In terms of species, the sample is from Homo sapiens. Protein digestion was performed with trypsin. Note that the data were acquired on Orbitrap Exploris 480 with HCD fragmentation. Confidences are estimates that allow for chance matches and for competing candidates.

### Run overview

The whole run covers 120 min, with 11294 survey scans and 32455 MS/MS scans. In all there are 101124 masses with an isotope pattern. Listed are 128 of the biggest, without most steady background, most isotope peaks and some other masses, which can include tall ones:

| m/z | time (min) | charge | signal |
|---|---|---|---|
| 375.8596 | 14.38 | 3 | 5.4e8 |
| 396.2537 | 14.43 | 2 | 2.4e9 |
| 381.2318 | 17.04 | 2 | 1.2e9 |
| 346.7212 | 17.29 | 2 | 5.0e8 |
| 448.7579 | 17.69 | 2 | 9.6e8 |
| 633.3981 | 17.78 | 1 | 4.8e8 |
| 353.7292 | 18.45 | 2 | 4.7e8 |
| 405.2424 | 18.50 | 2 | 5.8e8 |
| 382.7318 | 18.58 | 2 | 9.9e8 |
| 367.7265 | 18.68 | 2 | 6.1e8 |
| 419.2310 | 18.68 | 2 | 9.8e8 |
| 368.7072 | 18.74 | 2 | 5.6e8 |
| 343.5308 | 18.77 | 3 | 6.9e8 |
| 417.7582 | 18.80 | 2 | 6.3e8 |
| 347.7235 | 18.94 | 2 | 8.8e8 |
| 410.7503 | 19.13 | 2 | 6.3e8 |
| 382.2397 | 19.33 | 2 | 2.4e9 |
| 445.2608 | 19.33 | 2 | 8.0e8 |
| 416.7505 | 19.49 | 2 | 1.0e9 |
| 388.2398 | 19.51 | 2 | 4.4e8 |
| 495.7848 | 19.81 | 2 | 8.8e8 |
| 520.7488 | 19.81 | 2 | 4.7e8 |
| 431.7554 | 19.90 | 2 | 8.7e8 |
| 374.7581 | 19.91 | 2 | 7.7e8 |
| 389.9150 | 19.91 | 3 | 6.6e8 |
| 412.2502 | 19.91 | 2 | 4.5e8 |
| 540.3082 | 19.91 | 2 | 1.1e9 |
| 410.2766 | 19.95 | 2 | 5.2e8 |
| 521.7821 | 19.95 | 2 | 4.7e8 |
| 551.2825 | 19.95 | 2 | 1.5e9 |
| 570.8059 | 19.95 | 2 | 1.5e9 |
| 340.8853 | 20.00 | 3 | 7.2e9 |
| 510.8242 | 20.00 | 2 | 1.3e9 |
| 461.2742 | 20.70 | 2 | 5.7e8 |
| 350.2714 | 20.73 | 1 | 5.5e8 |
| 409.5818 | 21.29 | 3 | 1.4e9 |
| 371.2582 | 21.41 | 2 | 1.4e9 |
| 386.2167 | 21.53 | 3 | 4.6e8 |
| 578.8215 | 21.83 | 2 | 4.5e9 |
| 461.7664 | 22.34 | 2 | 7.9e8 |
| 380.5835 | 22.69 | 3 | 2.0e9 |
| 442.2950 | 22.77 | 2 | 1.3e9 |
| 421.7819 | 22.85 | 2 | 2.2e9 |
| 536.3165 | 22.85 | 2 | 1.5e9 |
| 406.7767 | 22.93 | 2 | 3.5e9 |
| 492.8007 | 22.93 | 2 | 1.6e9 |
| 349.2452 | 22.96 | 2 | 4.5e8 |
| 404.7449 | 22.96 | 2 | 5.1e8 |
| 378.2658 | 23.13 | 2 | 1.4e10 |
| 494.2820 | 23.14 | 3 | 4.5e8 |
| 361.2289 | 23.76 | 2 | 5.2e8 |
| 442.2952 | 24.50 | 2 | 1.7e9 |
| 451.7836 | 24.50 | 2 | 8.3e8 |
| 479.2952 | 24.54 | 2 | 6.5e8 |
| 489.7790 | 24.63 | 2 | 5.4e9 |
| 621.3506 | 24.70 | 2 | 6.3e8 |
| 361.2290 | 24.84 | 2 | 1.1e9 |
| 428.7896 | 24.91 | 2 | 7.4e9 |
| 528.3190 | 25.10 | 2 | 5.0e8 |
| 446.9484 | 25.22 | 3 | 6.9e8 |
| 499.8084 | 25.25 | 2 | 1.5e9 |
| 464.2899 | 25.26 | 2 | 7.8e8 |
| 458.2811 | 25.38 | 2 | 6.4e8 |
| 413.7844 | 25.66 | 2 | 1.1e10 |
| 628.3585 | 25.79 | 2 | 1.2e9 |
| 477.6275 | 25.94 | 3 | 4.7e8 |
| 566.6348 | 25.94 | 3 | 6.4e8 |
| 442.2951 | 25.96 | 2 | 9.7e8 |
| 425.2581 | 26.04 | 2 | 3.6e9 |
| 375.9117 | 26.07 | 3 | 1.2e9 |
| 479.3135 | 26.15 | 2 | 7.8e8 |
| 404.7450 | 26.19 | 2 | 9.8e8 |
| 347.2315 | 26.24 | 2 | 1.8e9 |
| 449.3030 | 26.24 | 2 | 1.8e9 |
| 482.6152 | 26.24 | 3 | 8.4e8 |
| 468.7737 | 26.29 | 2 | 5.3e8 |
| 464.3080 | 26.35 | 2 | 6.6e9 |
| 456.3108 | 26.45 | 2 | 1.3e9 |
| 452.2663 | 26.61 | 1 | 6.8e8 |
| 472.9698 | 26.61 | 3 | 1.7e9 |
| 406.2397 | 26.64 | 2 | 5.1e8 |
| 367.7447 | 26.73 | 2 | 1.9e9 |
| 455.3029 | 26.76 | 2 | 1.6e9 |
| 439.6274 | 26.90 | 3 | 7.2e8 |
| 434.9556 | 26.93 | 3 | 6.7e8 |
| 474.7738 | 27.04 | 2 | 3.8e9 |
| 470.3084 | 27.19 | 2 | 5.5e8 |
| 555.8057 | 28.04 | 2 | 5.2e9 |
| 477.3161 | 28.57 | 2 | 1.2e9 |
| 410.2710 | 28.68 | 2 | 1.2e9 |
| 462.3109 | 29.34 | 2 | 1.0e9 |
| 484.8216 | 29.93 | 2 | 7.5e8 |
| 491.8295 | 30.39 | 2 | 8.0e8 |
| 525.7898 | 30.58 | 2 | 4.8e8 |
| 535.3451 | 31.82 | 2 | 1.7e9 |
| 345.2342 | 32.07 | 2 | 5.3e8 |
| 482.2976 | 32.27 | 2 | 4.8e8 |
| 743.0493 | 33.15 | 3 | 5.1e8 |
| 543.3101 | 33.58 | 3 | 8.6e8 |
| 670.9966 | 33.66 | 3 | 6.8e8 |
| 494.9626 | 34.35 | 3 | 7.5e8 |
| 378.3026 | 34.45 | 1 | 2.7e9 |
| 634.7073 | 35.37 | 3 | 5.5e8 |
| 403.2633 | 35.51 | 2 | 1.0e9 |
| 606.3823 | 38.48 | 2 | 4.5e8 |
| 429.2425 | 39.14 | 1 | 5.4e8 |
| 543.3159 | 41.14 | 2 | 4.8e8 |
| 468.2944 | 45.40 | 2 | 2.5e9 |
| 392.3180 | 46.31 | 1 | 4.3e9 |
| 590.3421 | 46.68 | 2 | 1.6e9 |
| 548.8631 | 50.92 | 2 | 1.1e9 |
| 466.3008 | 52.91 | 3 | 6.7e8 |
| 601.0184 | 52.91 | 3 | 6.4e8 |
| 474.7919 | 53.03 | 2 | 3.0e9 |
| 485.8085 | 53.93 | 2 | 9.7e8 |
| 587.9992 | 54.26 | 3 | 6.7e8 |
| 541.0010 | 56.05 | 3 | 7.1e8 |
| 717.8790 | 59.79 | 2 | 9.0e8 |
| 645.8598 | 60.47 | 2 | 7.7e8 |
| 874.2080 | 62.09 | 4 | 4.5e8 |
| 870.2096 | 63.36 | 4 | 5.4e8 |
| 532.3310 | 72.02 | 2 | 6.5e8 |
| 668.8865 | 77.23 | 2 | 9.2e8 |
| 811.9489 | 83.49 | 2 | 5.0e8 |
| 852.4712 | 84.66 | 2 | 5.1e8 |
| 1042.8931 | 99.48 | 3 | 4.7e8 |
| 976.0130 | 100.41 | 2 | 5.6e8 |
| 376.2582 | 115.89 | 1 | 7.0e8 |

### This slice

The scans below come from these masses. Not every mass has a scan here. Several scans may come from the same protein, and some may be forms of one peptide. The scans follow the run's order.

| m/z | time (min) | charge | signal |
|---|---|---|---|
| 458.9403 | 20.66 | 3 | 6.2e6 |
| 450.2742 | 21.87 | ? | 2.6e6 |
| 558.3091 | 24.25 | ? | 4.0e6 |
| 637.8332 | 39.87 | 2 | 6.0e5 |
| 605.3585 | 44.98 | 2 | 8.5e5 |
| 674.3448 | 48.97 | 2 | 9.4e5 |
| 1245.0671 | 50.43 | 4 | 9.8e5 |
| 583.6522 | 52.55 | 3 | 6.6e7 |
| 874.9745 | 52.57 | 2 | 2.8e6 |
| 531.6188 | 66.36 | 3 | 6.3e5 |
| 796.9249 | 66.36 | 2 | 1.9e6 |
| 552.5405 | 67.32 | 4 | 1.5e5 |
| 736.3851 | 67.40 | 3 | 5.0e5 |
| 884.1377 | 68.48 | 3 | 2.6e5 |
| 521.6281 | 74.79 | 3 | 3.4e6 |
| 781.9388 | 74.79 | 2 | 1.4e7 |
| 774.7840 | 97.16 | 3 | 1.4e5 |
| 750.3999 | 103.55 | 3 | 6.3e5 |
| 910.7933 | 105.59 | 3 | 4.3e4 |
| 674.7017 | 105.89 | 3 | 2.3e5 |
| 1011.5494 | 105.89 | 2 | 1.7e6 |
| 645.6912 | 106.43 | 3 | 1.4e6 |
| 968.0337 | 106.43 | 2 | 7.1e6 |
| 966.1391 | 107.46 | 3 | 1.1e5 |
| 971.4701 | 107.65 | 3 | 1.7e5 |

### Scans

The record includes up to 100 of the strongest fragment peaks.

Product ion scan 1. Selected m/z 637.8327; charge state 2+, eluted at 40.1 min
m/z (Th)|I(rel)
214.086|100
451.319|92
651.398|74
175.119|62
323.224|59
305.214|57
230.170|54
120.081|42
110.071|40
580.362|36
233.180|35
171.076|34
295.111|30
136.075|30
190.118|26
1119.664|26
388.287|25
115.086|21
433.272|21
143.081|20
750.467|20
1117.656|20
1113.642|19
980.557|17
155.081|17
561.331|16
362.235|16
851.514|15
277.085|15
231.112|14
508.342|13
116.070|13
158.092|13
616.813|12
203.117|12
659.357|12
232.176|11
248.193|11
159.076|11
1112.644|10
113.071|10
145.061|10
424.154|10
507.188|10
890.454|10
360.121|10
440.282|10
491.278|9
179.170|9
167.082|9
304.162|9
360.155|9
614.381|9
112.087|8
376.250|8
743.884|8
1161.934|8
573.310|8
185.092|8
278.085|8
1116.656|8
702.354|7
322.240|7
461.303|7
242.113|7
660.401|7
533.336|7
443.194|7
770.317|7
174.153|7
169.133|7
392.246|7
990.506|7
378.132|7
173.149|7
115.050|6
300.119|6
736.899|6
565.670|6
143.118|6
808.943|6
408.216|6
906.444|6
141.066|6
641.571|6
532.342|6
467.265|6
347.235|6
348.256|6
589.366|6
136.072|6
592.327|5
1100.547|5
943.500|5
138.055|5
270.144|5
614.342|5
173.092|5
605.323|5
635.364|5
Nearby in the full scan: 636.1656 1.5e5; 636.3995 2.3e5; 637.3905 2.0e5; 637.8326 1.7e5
Peptide matches: {"FM(ox)ETVAEK(tmtpro)": "99%"}
From: Clusterin (CLU, P10909)
Marked peaks: 120.081 imm F, 231.112 b2-CH4SO, 295.111 b2, 305.214 whole tag, 360.121 M(ox)ET-H2O internal, 360.155 b3-CH4SO, 378.132 M(ox)ET internal, 424.154 b3, 451.319 y1, 507.188 b4-H2O, 580.362 y2, 651.398 y3, 750.467 y4, 851.514 y5, 980.557 y6

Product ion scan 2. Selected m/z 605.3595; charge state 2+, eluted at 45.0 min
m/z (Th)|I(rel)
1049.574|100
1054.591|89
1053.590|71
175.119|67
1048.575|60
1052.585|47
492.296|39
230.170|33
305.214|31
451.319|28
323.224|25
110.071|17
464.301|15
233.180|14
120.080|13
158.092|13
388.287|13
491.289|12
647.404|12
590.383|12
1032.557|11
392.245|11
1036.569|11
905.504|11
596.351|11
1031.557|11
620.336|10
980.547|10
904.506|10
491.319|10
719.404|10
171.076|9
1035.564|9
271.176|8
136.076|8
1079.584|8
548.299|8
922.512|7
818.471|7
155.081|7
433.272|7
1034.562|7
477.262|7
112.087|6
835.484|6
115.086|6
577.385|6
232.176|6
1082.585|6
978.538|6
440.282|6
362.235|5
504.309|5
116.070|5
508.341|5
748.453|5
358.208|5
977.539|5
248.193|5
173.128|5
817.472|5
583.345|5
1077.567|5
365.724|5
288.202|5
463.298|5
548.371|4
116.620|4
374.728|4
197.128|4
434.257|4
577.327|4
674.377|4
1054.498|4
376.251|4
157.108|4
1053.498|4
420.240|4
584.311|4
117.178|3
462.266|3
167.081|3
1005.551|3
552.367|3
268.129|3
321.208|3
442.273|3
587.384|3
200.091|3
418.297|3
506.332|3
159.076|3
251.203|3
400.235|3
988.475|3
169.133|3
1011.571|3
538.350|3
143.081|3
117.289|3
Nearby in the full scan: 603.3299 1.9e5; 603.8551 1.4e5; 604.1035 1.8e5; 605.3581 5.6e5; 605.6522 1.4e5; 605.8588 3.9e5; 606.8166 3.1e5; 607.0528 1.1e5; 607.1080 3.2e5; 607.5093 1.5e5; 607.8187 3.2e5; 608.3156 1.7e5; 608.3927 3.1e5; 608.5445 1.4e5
Peptide matches: {"(tmtpro)-SVVGTSSLR": "99%"}
From: Porphobilinogen deaminase (HMBS, P08397)
Marked peaks: 112.087 imm R-NH3, 157.108 y1-H2O, 158.092 y1-NH3, 175.119 y1, 271.176 y2-NH3, 288.202 y2, 305.214 whole tag, 358.208 y3-NH3, 392.245 b1, 462.266 y4, 491.319 b2, 590.383 b3, 596.351 p-H2O 2+, 620.336 y6, 647.404 b4, 719.404 y7, 748.453 b5, 817.472 b6-H2O, 818.471 y8, 835.484 b6, 904.506 b7-H2O, 905.504 b7-H2O M+1, 922.512 b7

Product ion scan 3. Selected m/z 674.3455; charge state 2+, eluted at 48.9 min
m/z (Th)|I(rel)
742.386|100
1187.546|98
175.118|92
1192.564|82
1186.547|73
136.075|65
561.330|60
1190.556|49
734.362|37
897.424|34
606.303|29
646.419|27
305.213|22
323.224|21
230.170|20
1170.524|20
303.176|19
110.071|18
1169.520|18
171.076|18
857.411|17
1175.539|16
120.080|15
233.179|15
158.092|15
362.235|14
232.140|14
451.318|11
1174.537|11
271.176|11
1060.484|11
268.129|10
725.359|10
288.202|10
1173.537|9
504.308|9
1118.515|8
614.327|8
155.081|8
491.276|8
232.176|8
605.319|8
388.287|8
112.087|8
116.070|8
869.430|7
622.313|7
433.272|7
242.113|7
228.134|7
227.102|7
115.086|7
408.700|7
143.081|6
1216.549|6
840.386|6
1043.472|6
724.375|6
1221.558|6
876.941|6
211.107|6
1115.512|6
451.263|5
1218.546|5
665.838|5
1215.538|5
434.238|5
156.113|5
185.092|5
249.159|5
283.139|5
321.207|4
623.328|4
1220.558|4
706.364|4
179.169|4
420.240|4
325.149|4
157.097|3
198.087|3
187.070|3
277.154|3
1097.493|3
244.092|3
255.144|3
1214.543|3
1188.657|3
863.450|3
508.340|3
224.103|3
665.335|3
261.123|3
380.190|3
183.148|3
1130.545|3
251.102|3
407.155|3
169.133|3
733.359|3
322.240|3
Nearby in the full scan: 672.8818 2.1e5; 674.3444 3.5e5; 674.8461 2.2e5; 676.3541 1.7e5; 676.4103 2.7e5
Peptide matches: {"(tmtpro)-GEDQYYLR": "99%"}
From: Clusterin (CLU, P10909)
Marked peaks: 112.087 imm R-NH3, 136.075 imm Y, 158.092 y1-NH3, 175.118 y1, 271.176 y2-NH3, 288.202 y2, 305.213 whole tag, 362.235 b1, 407.155 DQY internal, 434.238 y3-NH3, 451.263 y3, 491.276 b2, 606.303 b3, 614.327 y4, 665.335 p-H2O 2+, 665.838 p-NH3 2+, 706.364 a4, 725.359 y5-NH3, 734.362 b4, 742.386 y5, 840.386 y6-NH3, 857.411 y6, 869.430 a5, 897.424 b5, 1060.484 b6

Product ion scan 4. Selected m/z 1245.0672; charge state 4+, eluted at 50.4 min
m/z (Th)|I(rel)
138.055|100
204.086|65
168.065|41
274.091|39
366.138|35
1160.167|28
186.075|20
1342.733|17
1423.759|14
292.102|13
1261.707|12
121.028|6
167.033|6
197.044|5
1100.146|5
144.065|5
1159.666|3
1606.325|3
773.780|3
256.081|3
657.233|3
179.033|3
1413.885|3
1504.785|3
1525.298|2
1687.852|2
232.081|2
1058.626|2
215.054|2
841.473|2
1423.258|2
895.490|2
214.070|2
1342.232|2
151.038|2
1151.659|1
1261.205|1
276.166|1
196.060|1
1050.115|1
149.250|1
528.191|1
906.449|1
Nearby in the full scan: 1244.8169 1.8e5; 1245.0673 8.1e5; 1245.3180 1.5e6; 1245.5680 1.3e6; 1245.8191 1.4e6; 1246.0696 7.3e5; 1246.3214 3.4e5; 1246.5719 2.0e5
Peptide matches: {"(tmtpro)-K(tmtpro)K(tmtpro)EDALN(HexNAc5Hex6NeuAc3)ETR": "90%"}
From: Clusterin (CLU, P10909)
Marked peaks: 138.055 ox HexNAc fragment, 144.065 ox HexNAc fragment, 168.065 ox HexNAc-2H2O, 186.075 ox HexNAc-H2O, 204.086 ox HexNAc, 274.091 ox NeuAc-H2O, 276.166 y2, 292.102 ox NeuAc, 366.138 ox HexHexNAc, 528.191 ox Hex2HexNAc, 657.233 ox HexHexNAcNeuAc, 773.780 Y1 3+, 841.473 Y2 3+, 895.490 Y3 3+, 1058.626 Y0 2+, 1160.167 Y1 2+, 1261.707 Y2 2+, 1342.733 Y3 2+, 1413.885 b4, 1423.759 Y4 2+, 1504.785 Y5 2+

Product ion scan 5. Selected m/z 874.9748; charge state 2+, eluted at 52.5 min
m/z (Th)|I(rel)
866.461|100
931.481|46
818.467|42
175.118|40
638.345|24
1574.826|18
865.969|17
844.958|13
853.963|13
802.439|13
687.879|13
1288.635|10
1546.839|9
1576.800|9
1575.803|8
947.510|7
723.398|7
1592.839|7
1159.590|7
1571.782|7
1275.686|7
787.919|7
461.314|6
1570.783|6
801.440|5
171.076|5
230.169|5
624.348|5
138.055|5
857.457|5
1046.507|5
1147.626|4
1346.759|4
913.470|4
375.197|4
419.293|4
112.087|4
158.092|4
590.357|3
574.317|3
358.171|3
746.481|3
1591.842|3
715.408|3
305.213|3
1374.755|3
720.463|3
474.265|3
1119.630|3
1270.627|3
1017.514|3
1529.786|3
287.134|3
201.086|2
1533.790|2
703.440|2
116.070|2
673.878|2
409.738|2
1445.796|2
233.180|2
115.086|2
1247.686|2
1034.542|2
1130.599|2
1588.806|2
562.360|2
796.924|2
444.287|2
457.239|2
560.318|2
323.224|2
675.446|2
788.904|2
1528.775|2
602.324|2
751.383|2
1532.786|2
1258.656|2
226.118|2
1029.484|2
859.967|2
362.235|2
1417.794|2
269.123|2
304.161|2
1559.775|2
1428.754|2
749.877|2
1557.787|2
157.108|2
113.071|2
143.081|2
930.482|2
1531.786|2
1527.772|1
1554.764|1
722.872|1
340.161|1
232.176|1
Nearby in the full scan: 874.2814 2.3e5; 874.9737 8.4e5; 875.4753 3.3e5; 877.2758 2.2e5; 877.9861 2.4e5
Peptide matches: {"(tmtpro)-RELDESLQVAER": "99%"}
From: Clusterin (CLU, P10909)
Marked peaks: 112.087 imm R-NH3, 157.108 y1-H2O, 158.092 y1-NH3, 175.118 y1, 201.086 AE internal, 287.134 y2-NH3, 304.161 y2, 305.213 whole tag, 358.171 y3-NH3, 375.197 y3, 457.239 y4-NH3, 461.314 b1, 474.265 y4, 562.360 a2, 574.317 b7 2+, 590.357 b2, 602.324 y5, 638.345 b8 2+, 675.446 a3, 687.879 b9 2+, 703.440 b3, 715.408 y6, 723.398 b10 2+, 787.919 b11 2+, 801.440 b4-NH3, 802.439 y7, 818.467 b4, 865.969 p-H2O 2+, 866.461 p-NH3 2+, 913.470 y8-H2O, 930.482 b5-NH3, 931.481 y8, 947.510 b5, 1017.514 b6-NH3, 1029.484 y9-NH3, 1034.542 b6, 1046.507 y9, 1119.630 a7, 1130.599 b7-NH3, 1147.626 b7, 1159.590 y10, 1247.686 a8, 1258.656 b8-NH3, 1270.627 y11-H2O, 1275.686 b8, 1288.635 y11, 1346.759 a9, 1374.755 b9, 1417.794 a10, 1428.754 b10-NH3, 1445.796 b10, 1546.839 a11, 1574.826 b11

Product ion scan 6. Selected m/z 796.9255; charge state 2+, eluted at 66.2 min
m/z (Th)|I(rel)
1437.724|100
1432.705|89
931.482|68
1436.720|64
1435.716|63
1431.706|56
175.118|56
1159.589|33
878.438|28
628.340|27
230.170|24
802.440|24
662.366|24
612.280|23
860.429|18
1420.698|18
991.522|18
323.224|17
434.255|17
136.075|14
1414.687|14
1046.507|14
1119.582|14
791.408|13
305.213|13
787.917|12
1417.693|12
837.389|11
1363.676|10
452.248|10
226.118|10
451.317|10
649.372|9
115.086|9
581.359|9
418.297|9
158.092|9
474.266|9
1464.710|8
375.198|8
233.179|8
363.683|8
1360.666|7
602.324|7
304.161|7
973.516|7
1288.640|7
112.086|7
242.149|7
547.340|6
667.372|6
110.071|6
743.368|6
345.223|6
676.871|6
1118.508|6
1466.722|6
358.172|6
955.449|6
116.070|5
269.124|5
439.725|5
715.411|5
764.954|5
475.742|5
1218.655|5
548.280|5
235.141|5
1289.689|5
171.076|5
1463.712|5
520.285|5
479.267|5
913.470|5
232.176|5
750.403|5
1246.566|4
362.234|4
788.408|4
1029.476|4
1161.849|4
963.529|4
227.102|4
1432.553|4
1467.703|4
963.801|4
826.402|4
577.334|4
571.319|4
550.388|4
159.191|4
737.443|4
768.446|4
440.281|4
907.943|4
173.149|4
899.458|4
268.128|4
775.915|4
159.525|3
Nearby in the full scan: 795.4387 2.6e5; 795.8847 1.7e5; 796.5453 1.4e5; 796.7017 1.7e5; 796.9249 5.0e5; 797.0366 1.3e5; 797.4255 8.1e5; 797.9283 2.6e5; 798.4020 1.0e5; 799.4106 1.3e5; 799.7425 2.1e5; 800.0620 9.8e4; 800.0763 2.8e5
Against scan 5, the neutral mass is about 156.10 Da lighter. Recurring here: scan 5's y3, y4, y5, y6, y7, y8, y9 and y10. Moved by the same mass: scan 5's b2 to 434.255 (b1 here), b3 to 547.340 (b2 here), b4 to 662.366 (b3 here), b5 to 791.408 (b4 here), b6 to 878.438 (b5 here).
Peptide matches: {"(tmtpro)-ELDESLQVAER": "99%"}
From: Clusterin (CLU, P10909)
Marked peaks: 112.086 imm R-NH3, 158.092 y1-NH3, 175.118 y1, 304.161 y2, 305.213 whole tag, 358.172 y3-NH3, 375.198 y3, 434.255 b1, 474.266 y4, 547.340 b2, 602.324 y5, 662.366 b3, 715.411 y6, 787.917 p-H2O 2+, 788.408 p-NH3 2+, 791.408 b4, 802.440 y7, 860.429 b5-H2O, 878.438 b5, 913.470 y8-H2O, 931.482 y8, 963.529 a6, 973.516 b6-H2O, 991.522 b6, 1029.476 y9-NH3, 1046.507 y9, 1119.582 b7, 1159.589 y10, 1218.655 b8, 1289.689 b9

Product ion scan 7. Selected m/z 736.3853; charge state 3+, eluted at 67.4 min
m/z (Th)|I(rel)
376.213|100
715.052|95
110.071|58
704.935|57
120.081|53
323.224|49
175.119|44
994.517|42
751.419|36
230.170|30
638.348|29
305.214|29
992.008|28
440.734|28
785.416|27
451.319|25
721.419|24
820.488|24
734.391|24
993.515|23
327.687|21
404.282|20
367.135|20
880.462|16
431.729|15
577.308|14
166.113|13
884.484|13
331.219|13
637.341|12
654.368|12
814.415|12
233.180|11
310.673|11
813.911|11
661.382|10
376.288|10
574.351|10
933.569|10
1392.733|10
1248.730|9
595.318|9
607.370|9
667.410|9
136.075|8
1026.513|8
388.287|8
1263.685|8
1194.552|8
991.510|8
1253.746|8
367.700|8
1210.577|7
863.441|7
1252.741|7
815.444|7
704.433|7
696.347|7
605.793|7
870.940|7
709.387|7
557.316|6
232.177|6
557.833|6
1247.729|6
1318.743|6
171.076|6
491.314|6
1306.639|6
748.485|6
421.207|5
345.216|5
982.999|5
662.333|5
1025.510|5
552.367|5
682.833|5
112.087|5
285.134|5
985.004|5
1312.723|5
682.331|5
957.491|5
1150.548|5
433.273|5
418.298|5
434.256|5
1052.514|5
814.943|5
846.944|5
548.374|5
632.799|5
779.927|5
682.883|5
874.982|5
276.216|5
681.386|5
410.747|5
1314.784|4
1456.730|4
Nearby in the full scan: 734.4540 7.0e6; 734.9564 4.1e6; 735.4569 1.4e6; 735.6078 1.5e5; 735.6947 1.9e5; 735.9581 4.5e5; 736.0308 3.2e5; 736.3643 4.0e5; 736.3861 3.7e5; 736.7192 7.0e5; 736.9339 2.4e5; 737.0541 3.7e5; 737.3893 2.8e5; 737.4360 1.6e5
Peptide matches: {"(tmtpro)-VSM(ox)FVLGTGDEPPPERR": "99%"}
From: Myoferlin (MYOF, Q9NZM1)
Marked peaks: 112.087 imm R-NH3, 120.081 imm F, 166.113 y2 2+, 175.119 y1, 305.214 whole tag, 327.687 y5 2+, 331.219 y2, 367.700 y6-NH3 2+, 376.213 y6 2+, 376.288 a1, 404.282 b1, 421.207 EPPP internal, 431.729 y7-H2O 2+, 440.734 y7 2+, 491.314 b2, 557.316 y4, 574.351 b3-CH4SO, 577.308 PPPER internal, 605.793 y11 2+, 637.341 y5-NH3, 638.348 b3, 654.368 y5, 662.333 y12 2+, 715.052 p-CH4SO 3+, 721.419 b4-CH4SO, 734.391 y6-NH3, 751.419 y6, 785.416 b4, 820.488 b5-CH4SO, 863.441 y7-NH3, 880.462 y7, 884.484 b5, 933.569 b6-CH4SO, 1052.514 y9, 1210.577 y11, 1263.685 b10-CH4SO, 1306.639 y12-NH3, 1392.733 b11-CH4SO, 1456.730 b11

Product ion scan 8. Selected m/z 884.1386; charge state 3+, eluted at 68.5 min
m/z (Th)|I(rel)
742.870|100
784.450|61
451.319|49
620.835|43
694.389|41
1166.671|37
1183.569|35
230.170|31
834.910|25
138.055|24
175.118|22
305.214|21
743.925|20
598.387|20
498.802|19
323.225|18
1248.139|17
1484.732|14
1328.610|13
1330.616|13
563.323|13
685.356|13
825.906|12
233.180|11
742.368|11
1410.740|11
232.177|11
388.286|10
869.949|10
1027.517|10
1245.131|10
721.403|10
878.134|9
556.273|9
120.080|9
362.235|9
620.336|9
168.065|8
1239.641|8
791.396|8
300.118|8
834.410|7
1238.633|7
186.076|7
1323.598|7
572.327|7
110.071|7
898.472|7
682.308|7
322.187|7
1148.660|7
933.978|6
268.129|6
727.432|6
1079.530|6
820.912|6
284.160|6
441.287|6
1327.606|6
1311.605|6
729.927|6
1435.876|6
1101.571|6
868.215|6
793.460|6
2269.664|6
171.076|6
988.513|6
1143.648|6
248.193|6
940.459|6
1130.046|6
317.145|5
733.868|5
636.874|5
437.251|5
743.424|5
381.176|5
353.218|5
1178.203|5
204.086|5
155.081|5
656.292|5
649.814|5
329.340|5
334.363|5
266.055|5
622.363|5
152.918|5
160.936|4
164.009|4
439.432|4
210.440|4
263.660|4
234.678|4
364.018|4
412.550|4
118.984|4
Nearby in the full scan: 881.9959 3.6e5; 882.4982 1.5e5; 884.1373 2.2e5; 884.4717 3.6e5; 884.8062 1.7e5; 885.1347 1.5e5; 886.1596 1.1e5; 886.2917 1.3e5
Peptide matches: {"(tmtpro)-GK(tmtpro)SDEN(deam)EDPSVVGEFK(tmtpro)": "99%"}
From: Myoferlin (MYOF, Q9NZM1)
Marked peaks: 120.080 imm F, 284.160 PSV internal, 300.118 DPS internal, 305.214 whole tag, 362.235 b1, 441.287 b3 2+, 451.319 y1, 498.802 b4 2+, 563.323 b5 2+, 598.387 y2, 620.835 b6 2+, 685.356 b7 2+, 727.432 y3, 733.868 b8-H2O 2+, 742.870 b8 2+, 784.450 y4, 791.396 b9 2+, 825.906 b10-H2O 2+, 834.910 b10 2+, 878.134 p-H2O 3+, 933.978 b12 2+, 1148.660 y8-H2O, 1166.671 y8, 1410.740 y10, 1484.732 b8

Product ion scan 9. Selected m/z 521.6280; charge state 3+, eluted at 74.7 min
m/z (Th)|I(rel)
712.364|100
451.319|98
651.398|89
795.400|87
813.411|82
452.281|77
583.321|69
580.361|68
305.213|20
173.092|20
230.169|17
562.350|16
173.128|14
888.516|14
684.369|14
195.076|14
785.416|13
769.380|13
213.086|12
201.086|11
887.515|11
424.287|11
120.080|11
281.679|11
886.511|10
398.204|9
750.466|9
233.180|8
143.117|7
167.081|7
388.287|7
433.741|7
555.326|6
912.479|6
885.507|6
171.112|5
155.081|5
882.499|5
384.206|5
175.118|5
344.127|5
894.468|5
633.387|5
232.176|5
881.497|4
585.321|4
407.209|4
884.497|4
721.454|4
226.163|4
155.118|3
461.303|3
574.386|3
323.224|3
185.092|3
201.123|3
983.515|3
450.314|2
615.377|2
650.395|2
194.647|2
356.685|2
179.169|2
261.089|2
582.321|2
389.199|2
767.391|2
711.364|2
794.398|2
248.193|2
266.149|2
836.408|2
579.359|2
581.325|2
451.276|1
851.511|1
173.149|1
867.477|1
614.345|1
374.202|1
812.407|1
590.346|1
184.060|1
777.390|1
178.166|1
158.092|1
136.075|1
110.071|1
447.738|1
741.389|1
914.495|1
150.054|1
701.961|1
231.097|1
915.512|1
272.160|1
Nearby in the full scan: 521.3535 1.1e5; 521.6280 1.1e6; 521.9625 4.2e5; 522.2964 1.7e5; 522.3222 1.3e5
Against scan 1, the neutral mass is about 288.21 Da heavier. Shared peaks include that scan's y1, y2, y3, y4 and y5. Shifted by that mass: scan 1's b2 to 583.321, b3 to 712.364.
Peptide matches: {"(tmtpro)-FMETVAEK(tmtpro)": "99%"}
From: Clusterin (CLU, P10909)
Marked peaks: 120.080 imm F, 143.117 VA-CO internal, 171.112 VA internal, 173.092 AE-CO internal, 173.128 TV-CO internal, 201.086 AE internal, 201.123 TV internal, 213.086 ET-H2O internal, 226.163 y1 2+, 231.097 ET internal, 261.089 ME internal, 272.160 TVA internal, 281.679 y2-H2O 2+, 305.213 whole tag, 424.287 a1, 451.319 y1, 452.281 b1, 555.326 a2, 562.350 y2-H2O, 580.361 y2, 583.321 b2, 633.387 y3-H2O, 651.398 y3, 684.369 a3, 712.364 b3, 750.466 y4, 785.416 a4, 795.400 b4-H2O, 813.411 b4, 851.511 y5, 894.468 b5-H2O, 912.479 b5, 983.515 b6

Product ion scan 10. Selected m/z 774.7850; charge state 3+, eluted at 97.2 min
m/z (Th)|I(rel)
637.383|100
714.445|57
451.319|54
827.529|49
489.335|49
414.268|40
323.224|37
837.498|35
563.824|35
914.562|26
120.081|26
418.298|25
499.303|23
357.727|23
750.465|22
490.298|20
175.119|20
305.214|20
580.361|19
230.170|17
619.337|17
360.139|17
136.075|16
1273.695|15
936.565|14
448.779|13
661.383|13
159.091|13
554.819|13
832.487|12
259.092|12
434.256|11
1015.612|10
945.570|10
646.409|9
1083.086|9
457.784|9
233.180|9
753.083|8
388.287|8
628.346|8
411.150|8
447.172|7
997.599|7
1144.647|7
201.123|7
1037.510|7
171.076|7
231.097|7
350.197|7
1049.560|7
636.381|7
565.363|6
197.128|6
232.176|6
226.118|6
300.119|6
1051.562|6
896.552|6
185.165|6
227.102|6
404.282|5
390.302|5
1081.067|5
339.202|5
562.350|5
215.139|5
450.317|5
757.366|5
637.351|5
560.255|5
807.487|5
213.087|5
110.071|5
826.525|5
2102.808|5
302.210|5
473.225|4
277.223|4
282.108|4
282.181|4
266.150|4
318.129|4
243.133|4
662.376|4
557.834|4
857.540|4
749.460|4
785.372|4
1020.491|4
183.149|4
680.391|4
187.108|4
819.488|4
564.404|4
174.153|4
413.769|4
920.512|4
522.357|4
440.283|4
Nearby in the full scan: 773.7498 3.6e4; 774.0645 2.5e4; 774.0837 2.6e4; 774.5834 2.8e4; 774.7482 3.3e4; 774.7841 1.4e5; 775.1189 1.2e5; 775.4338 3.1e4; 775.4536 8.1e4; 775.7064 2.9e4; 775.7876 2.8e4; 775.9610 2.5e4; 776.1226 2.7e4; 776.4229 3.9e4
Peptide matches: {"(tmtpro)-IAPQLSTEELVSLGEK(tmtpro)": "99%"}
From: Afamin (AFM, P43652)
Marked peaks: 187.108 VS internal, 201.123 LS internal, 213.087 TE-H2O internal, 215.139 EL-CO internal, 226.118 PQ internal, 231.097 TE internal, 243.133 EL internal, 259.092 EE internal, 300.119 STE-H2O internal, 305.214 whole tag, 318.129 STE internal, 339.202 PQL internal, 360.139 TEE internal, 390.302 a1, 418.298 b1, 447.172 STEE internal, 451.319 y1, 473.225 TEEL internal, 489.335 b2, 562.350 y2-H2O, 580.361 y2, 637.383 y3, 714.445 b4, 750.465 y4, 819.488 y5-H2O, 827.529 b5, 837.498 y5, 896.552 b6-H2O, 914.562 b6, 936.565 y6, 997.599 b7-H2O, 1015.612 b7, 1144.647 b8, 1273.695 b9

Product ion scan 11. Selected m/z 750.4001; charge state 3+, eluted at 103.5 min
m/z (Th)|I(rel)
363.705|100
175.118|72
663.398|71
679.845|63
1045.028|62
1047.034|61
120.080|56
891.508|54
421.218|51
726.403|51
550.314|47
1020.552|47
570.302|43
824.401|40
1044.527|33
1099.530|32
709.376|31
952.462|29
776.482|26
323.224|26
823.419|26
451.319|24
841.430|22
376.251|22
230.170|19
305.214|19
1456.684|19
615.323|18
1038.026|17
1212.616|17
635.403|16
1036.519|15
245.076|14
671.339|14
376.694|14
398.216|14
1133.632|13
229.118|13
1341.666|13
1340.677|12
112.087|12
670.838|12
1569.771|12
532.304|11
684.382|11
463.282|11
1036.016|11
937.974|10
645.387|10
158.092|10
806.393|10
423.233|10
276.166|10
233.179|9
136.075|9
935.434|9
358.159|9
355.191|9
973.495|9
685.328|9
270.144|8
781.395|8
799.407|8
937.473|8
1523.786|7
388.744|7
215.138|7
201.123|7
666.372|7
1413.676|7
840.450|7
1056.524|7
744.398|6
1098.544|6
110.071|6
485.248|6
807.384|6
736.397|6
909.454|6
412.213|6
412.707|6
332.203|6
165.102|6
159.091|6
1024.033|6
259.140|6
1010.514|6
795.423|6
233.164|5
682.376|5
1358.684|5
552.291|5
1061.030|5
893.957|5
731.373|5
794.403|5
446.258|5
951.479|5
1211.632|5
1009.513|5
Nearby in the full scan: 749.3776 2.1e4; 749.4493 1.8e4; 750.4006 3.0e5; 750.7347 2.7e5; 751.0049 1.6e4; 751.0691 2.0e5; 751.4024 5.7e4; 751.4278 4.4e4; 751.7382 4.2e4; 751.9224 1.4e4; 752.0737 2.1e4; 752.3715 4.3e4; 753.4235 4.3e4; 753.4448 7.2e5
Peptide matches: {"(tmtpro)-ASSIIDELFQDRFFTR": "99%"}
From: Clusterin (CLU, P10909)
Marked peaks: 112.087 imm R-NH3, 120.080 imm F, 158.092 y1-NH3, 175.118 y1, 201.123 SI internal, 229.118 ID internal, 245.076 DE internal, 259.140 y2-NH3, 276.166 y2, 305.214 whole tag, 355.191 y5-NH3 2+, 358.159 IDE internal, 363.705 y5 2+, 376.251 b1, 412.213 y6-H2O 2+, 412.707 y6-NH3 2+, 421.218 y6 2+, 423.233 y3, 463.282 b2, 485.248 y7 2+, 532.304 b3-H2O, 550.314 b3, 552.291 y4-H2O, 570.302 y4, 615.323 y9 2+, 635.403 a4, 645.387 b4-H2O, 663.398 b4, 670.838 y10-H2O 2+, 671.339 y10-H2O 2+ M+1, 679.845 y10 2+, 709.376 y5-NH3, 726.403 y5, 744.398 p-H2O 3+, 776.482 b5, 823.419 y6-H2O, 824.401 y6-NH3, 840.450 b12 2+, 841.430 y6, 891.508 b6, 893.957 y14 2+, 937.473 y15 2+, 937.974 y15 2+ M+1, 951.479 y7-H2O, 952.462 y7-NH3, 1020.552 b7, 1098.544 y8-H2O, 1099.530 y8-NH3, 1133.632 b8, 1211.632 y9-H2O, 1212.616 y9-NH3, 1340.677 y10-H2O, 1341.666 y10-NH3, 1358.684 y10, 1456.684 y11-NH3, 1523.786 b11, 1569.771 y12-NH3

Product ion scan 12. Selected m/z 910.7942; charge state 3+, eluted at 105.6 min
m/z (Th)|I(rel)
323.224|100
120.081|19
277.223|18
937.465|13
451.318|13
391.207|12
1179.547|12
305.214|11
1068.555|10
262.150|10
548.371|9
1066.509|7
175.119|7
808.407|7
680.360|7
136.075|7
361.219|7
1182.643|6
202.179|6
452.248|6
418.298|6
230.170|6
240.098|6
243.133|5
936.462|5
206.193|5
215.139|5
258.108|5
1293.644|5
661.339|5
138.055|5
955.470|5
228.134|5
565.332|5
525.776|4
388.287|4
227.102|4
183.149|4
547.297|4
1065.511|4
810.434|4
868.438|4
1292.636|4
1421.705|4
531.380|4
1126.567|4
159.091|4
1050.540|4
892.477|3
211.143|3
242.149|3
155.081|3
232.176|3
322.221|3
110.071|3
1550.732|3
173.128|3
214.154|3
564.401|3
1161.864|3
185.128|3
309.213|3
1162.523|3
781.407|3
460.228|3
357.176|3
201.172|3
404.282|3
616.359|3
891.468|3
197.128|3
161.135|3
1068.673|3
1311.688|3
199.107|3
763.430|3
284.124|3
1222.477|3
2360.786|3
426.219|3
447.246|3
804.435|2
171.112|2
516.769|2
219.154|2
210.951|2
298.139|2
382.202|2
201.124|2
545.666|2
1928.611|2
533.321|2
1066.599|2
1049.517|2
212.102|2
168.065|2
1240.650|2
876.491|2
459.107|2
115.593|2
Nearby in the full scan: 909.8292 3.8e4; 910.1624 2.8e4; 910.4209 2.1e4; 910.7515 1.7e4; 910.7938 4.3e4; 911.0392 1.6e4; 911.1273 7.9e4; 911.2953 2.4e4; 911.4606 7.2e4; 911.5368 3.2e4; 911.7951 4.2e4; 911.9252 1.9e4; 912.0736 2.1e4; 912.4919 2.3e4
Peptide matches: {"(tmtpro)-M(ox)LN(deam)TSSLLEQLNEQFNWVSR": "99%"}
From: Clusterin (CLU, P10909)
Marked peaks: 120.081 imm F, 159.091 imm W, 175.119 y1, 262.150 y2, 305.214 whole tag, 357.176 LNE internal, 361.219 y3, 452.248 b1, 460.228 y7-NH3 2+, 547.297 y4, 565.332 b2, 616.359 b3-CH4SO, 661.339 y5, 680.360 b3, 781.407 b4, 804.435 b5-CH4SO, 808.407 y6, 868.438 b5, 891.468 b6-CH4SO, 936.462 y7, 937.465 b6-H2O, 955.470 b6, 1050.540 b7-H2O, 1065.511 y8, 1068.555 b7, 1162.523 y9-NH3, 1179.547 y9, 1292.636 y10, 1293.644 b9-NH3, 1421.705 b10-NH3

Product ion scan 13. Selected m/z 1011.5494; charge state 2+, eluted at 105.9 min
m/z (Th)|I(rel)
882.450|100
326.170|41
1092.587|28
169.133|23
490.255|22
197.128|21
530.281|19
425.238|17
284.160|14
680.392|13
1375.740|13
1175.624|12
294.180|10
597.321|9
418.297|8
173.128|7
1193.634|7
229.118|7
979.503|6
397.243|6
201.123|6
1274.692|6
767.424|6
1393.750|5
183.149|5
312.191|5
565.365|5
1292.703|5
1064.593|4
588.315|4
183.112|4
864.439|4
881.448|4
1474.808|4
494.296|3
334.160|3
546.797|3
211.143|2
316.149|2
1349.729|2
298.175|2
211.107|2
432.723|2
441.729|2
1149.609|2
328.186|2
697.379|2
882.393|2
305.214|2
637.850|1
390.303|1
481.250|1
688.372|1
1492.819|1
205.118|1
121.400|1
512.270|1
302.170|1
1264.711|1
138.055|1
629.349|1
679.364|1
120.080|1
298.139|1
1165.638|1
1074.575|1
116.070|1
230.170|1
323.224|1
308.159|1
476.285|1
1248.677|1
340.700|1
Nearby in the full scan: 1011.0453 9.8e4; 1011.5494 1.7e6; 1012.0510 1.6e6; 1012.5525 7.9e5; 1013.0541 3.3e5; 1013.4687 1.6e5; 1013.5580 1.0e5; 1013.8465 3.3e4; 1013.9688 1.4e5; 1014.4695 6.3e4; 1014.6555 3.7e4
Peptide matches: {"(tmtpro)-LFDSDPITVTVPVEVS": "99%"}
From: Clusterin (CLU, P10909)
Marked peaks: 120.080 imm F, 169.133 VP-CO internal, 173.128 TV-CO internal, 183.112 TV-H2O internal, 183.149 PI-CO internal, 197.128 VP internal, 201.123 TV internal, 205.118 y2, 211.107 VE-H2O internal, 211.143 PI internal, 229.118 VE internal, 284.160 TVT-H2O internal, 294.180 PIT-H2O internal, 298.175 TVP internal, 302.170 TVT internal, 305.214 whole tag, 312.191 PIT internal, 316.149 y3-H2O, 326.170 DPI internal, 328.186 VEV internal, 334.160 y3, 390.303 a1, 397.243 VTVP internal, 418.297 b1, 425.238 VPVE internal, 512.270 y5-H2O, 530.281 y5, 565.365 b2, 629.349 y6, 680.392 b3, 767.424 b4, 864.439 b5-H2O, 882.450 b5, 979.503 b6, 1064.593 a7, 1074.575 b7-H2O, 1092.587 b7, 1165.638 a8, 1175.624 b8-H2O, 1193.634 b8, 1264.711 a9, 1274.692 b9-H2O, 1292.703 b9, 1375.740 b10-H2O, 1393.750 b10, 1474.808 b11-H2O, 1492.819 b11

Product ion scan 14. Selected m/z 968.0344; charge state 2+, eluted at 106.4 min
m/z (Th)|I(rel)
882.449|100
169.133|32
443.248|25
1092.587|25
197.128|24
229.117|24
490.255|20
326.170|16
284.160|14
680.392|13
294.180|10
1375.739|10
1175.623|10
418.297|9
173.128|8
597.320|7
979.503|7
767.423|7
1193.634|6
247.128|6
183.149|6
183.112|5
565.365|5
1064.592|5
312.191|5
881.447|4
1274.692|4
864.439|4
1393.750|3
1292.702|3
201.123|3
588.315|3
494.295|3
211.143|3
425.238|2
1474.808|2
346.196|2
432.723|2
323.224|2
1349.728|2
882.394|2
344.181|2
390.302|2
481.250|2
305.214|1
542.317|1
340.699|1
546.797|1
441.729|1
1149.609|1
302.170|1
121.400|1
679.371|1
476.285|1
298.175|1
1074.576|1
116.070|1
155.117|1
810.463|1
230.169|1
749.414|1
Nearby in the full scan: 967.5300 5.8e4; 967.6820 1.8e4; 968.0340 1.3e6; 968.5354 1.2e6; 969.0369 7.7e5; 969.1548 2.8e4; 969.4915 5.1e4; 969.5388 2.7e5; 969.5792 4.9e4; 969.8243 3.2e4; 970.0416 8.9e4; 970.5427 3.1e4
Compared with scan 13, this peptide measures about 87.03 Da lighter. Recurring here: scan 13's b3, b4, b5, b6, b7, b8, b9 and b10. Moved by the same mass: scan 13's y3 to 247.128 (y2 here), y5 to 443.248 (y4 here), y6 to 542.317 (y5 here).
Peptide matches: {"(tmtpro)-LFDSDPITVTVPVEV": "99%"}
From: Clusterin (CLU, P10909)
Marked peaks: 169.133 VP-CO internal, 173.128 TV-CO internal, 183.112 TV-H2O internal, 183.149 PI-CO internal, 197.128 VP internal, 201.123 TV internal, 211.143 PI internal, 229.117 y2-H2O, 247.128 y2, 284.160 TVT-H2O internal, 294.180 PIT-H2O internal, 298.175 TVP internal, 302.170 TVT internal, 305.214 whole tag, 312.191 PIT internal, 326.170 DPI internal, 346.196 y3, 390.302 a1, 418.297 b1, 425.238 y4-H2O, 443.248 y4, 542.317 y5, 565.365 b2, 680.392 b3, 749.414 b4-H2O, 767.423 b4, 864.439 b5-H2O, 882.449 b5, 979.503 b6, 1064.592 a7, 1074.576 b7-H2O, 1092.587 b7, 1175.623 b8-H2O, 1193.634 b8, 1274.692 b9-H2O, 1292.702 b9, 1375.739 b10-H2O, 1393.750 b10, 1474.808 b11-H2O

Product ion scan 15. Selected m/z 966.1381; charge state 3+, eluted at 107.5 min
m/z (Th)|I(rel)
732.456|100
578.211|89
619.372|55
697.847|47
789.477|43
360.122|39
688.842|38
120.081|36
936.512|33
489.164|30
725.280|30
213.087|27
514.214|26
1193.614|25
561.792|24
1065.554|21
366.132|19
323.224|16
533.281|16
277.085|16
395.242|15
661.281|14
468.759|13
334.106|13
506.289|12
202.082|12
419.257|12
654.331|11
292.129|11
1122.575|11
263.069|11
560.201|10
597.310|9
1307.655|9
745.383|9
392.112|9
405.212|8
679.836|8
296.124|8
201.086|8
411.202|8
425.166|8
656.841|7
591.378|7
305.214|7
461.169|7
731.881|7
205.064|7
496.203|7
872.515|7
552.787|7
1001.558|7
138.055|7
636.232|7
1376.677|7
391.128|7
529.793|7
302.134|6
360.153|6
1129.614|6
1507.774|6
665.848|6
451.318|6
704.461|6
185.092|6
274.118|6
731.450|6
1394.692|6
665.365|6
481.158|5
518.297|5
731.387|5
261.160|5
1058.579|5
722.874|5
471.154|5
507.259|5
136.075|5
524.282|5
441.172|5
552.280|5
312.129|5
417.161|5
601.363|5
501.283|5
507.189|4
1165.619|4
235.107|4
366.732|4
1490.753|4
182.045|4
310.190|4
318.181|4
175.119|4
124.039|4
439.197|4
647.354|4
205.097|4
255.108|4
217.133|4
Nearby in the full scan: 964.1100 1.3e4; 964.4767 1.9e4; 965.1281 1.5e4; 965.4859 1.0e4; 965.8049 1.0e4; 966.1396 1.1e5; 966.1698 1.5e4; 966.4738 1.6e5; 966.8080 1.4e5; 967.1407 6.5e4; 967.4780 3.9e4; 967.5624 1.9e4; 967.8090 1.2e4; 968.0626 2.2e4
Peptide matches: {"(tmtpro)-NSLLGM(ox)EGANSIFSGFLLFPDM(ox)EA": "99%"}
From: Complement C1q subcomponent subunit B (C1QB, P02746)
Marked peaks: 120.081 imm F, 185.092 PD-CO internal, 201.086 y2-H2O, 202.082 NS internal, 205.064 GM(ox) internal, 205.097 GF internal, 213.087 PD internal, 235.107 FS internal, 261.160 IF internal, 263.069 DM(ox) internal, 274.118 FSG-H2O internal, 277.085 M(ox)E internal, 292.129 FSG internal, 302.134 y3-CH4SO, 305.214 whole tag, 318.181 GFL internal, 334.106 GM(ox)E internal, 360.122 PDM(ox) internal, 360.153 FPD internal, 366.132 y3, 391.128 GM(ox)EG internal, 392.112 DM(ox)E internal, 405.212 IFSG internal, 417.161 y4-CH4SO, 419.257 b1, 439.197 FSGF internal, 481.158 y4, 489.164 PDM(ox)E internal, 506.289 b2, 507.189 FPDM(ox) internal, 514.214 y5-CH4SO, 560.201 y5-H2O, 578.211 y5, 591.378 a3, 601.363 b3-H2O, 619.372 b3, 661.281 y6-CH4SO, 704.461 a4, 725.280 y6, 732.456 b4, 789.477 b5, 872.515 b6-CH4SO, 936.512 b6, 1001.558 b7-CH4SO, 1058.579 b8-CH4SO, 1065.554 b7, 1122.575 b8, 1129.614 b9-CH4SO, 1165.619 a9, 1193.614 b9, 1307.655 b10, 1376.677 b11-H2O, 1394.692 b11, 1490.753 b12-NH3, 1507.774 b12

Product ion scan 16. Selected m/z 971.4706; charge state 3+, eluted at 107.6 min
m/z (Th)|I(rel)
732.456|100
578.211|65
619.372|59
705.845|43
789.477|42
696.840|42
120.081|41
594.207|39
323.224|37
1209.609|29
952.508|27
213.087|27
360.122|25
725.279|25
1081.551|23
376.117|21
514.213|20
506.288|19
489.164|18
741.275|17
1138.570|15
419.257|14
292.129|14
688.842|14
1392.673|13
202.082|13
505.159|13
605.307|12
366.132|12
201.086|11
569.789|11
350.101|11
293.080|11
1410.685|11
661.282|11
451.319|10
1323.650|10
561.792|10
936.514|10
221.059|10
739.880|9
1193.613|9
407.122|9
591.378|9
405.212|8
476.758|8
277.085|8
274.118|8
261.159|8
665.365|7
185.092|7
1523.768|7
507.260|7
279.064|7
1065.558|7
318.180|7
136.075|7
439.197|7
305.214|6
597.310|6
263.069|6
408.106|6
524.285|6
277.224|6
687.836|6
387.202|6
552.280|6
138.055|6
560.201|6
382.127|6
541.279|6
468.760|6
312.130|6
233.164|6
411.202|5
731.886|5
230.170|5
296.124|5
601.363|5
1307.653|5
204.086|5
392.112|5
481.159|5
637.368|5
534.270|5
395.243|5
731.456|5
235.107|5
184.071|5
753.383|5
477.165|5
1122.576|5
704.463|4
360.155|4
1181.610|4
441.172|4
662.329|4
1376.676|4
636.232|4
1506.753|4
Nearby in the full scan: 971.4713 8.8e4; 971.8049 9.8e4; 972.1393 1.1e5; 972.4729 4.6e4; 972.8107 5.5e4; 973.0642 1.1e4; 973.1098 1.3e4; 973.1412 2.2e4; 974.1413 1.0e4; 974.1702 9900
Compared with scan 15, this peptide measures about 16.00 Da heavier. The peaks in common include scan 15's b2, b3, b4, b5, y3, y4, y5 and y6. Moved by the same mass: that scan's b6 to 952.508, b7 to 1081.551, b8 to 1138.570, b9 to 1209.609, b10 to 1323.650.
Peptide matches: {"(tmtpro)-NSLLGM(diox)EGANSIFSGFLLFPDM(ox)EA": "90%"}
From: Complement C1q subcomponent subunit B (C1QB, P02746)
Marked peaks: 120.081 imm F, 184.071 NS-H2O internal, 185.092 PD-CO internal, 201.086 y2-H2O, 202.082 NS internal, 213.087 PD internal, 221.059 GM(diox) internal, 233.164 IF-CO internal, 235.107 FS internal, 261.159 IF internal, 263.069 DM(ox) internal, 274.118 FSG-H2O internal, 277.085 M(ox)E internal, 292.129 FSG internal, 293.080 M(diox)E internal, 305.214 whole tag, 318.180 GFL internal, 350.101 GM(diox)E internal, 360.122 PDM(ox) internal, 360.155 FPD internal, 366.132 y3, 392.112 DM(ox)E internal, 405.212 IFSG internal, 407.122 GM(diox)EG internal, 419.257 b1, 439.197 FSGF internal, 481.159 y4, 489.164 PDM(ox)E internal, 506.288 b2, 514.213 y5-CH4SO, 560.201 y5-H2O, 578.211 y5, 591.378 a3, 601.363 b3-H2O, 619.372 b3, 661.282 y6-CH4SO, 704.463 a4, 725.279 y6, 732.456 b4, 789.477 b5, 952.508 b6, 1081.551 b7, 1138.570 b8, 1181.610 a9, 1209.609 b9, 1323.650 b10, 1392.673 b11-H2O, 1410.685 b11, 1506.753 b12-NH3, 1523.768 b12

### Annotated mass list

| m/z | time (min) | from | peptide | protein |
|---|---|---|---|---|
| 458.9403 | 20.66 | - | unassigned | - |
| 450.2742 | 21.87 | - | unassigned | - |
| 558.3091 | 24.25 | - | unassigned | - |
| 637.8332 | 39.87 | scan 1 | FM(ox)ETVAEK(tmtpro) | CLU |
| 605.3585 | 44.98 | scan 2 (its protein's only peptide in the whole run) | (tmtpro)-SVVGTSSLR | HMBS (rests on one peptide) |
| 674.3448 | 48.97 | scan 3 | (tmtpro)-GEDQYYLR | CLU |
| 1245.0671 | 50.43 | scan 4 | (tmtpro)-K(tmtpro)K(tmtpro)EDALN(HexNAc5Hex6NeuAc3)ETR | CLU |
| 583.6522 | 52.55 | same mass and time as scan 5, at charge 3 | (tmtpro)-RELDESLQVAER | CLU |
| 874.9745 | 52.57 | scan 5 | (tmtpro)-RELDESLQVAER | CLU |
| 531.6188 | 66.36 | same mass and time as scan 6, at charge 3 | (tmtpro)-ELDESLQVAER | CLU |
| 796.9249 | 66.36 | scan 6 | (tmtpro)-ELDESLQVAER | CLU |
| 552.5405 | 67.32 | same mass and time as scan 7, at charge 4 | (tmtpro)-VSM(ox)FVLGTGDEPPPERR | MYOF |
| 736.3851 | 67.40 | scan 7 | (tmtpro)-VSM(ox)FVLGTGDEPPPERR | MYOF |
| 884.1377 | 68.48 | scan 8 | (tmtpro)-GK(tmtpro)SDEN(deam)EDPSVVGEFK(tmtpro) | MYOF |
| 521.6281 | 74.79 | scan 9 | (tmtpro)-FMETVAEK(tmtpro) | CLU |
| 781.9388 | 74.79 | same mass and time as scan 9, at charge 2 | (tmtpro)-FMETVAEK(tmtpro) | CLU |
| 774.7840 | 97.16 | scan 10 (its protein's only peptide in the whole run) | (tmtpro)-IAPQLSTEELVSLGEK(tmtpro) | AFM (rests on one peptide) |
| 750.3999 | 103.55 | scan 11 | (tmtpro)-ASSIIDELFQDRFFTR | CLU |
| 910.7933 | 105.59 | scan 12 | (tmtpro)-M(ox)LN(deam)TSSLLEQLNEQFNWVSR | CLU |
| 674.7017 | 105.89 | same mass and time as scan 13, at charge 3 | (tmtpro)-LFDSDPITVTVPVEVS | CLU |
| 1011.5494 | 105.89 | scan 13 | (tmtpro)-LFDSDPITVTVPVEVS | CLU |
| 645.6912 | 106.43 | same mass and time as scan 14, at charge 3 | (tmtpro)-LFDSDPITVTVPVEV | CLU |
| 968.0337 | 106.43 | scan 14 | (tmtpro)-LFDSDPITVTVPVEV | CLU |
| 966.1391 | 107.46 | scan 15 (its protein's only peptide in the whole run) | (tmtpro)-NSLLGM(ox)EGANSIFSGFLLFPDM(ox)EA | C1QB (rests on one peptide) |
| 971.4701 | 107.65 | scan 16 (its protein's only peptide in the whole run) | (tmtpro)-NSLLGM(diox)EGANSIFSGFLLFPDM(ox)EA | C1QB (rests on one peptide) |

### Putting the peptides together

- Scans 1, 3, 4, 5, 6, 9, 11, 12, 13 and 14: 9 peptides of Clusterin (CLU, P10909). These scans cover residues 80-89, 183-198, 325-336, 352-371, 378-385, 409-424 and 430-437 of its 449 residues.
- Scans 7 and 8: 2 peptides of Myoferlin (MYOF, Q9NZM1). These scans cover residues 318-334 and 1506-1521 of its 2061 residues.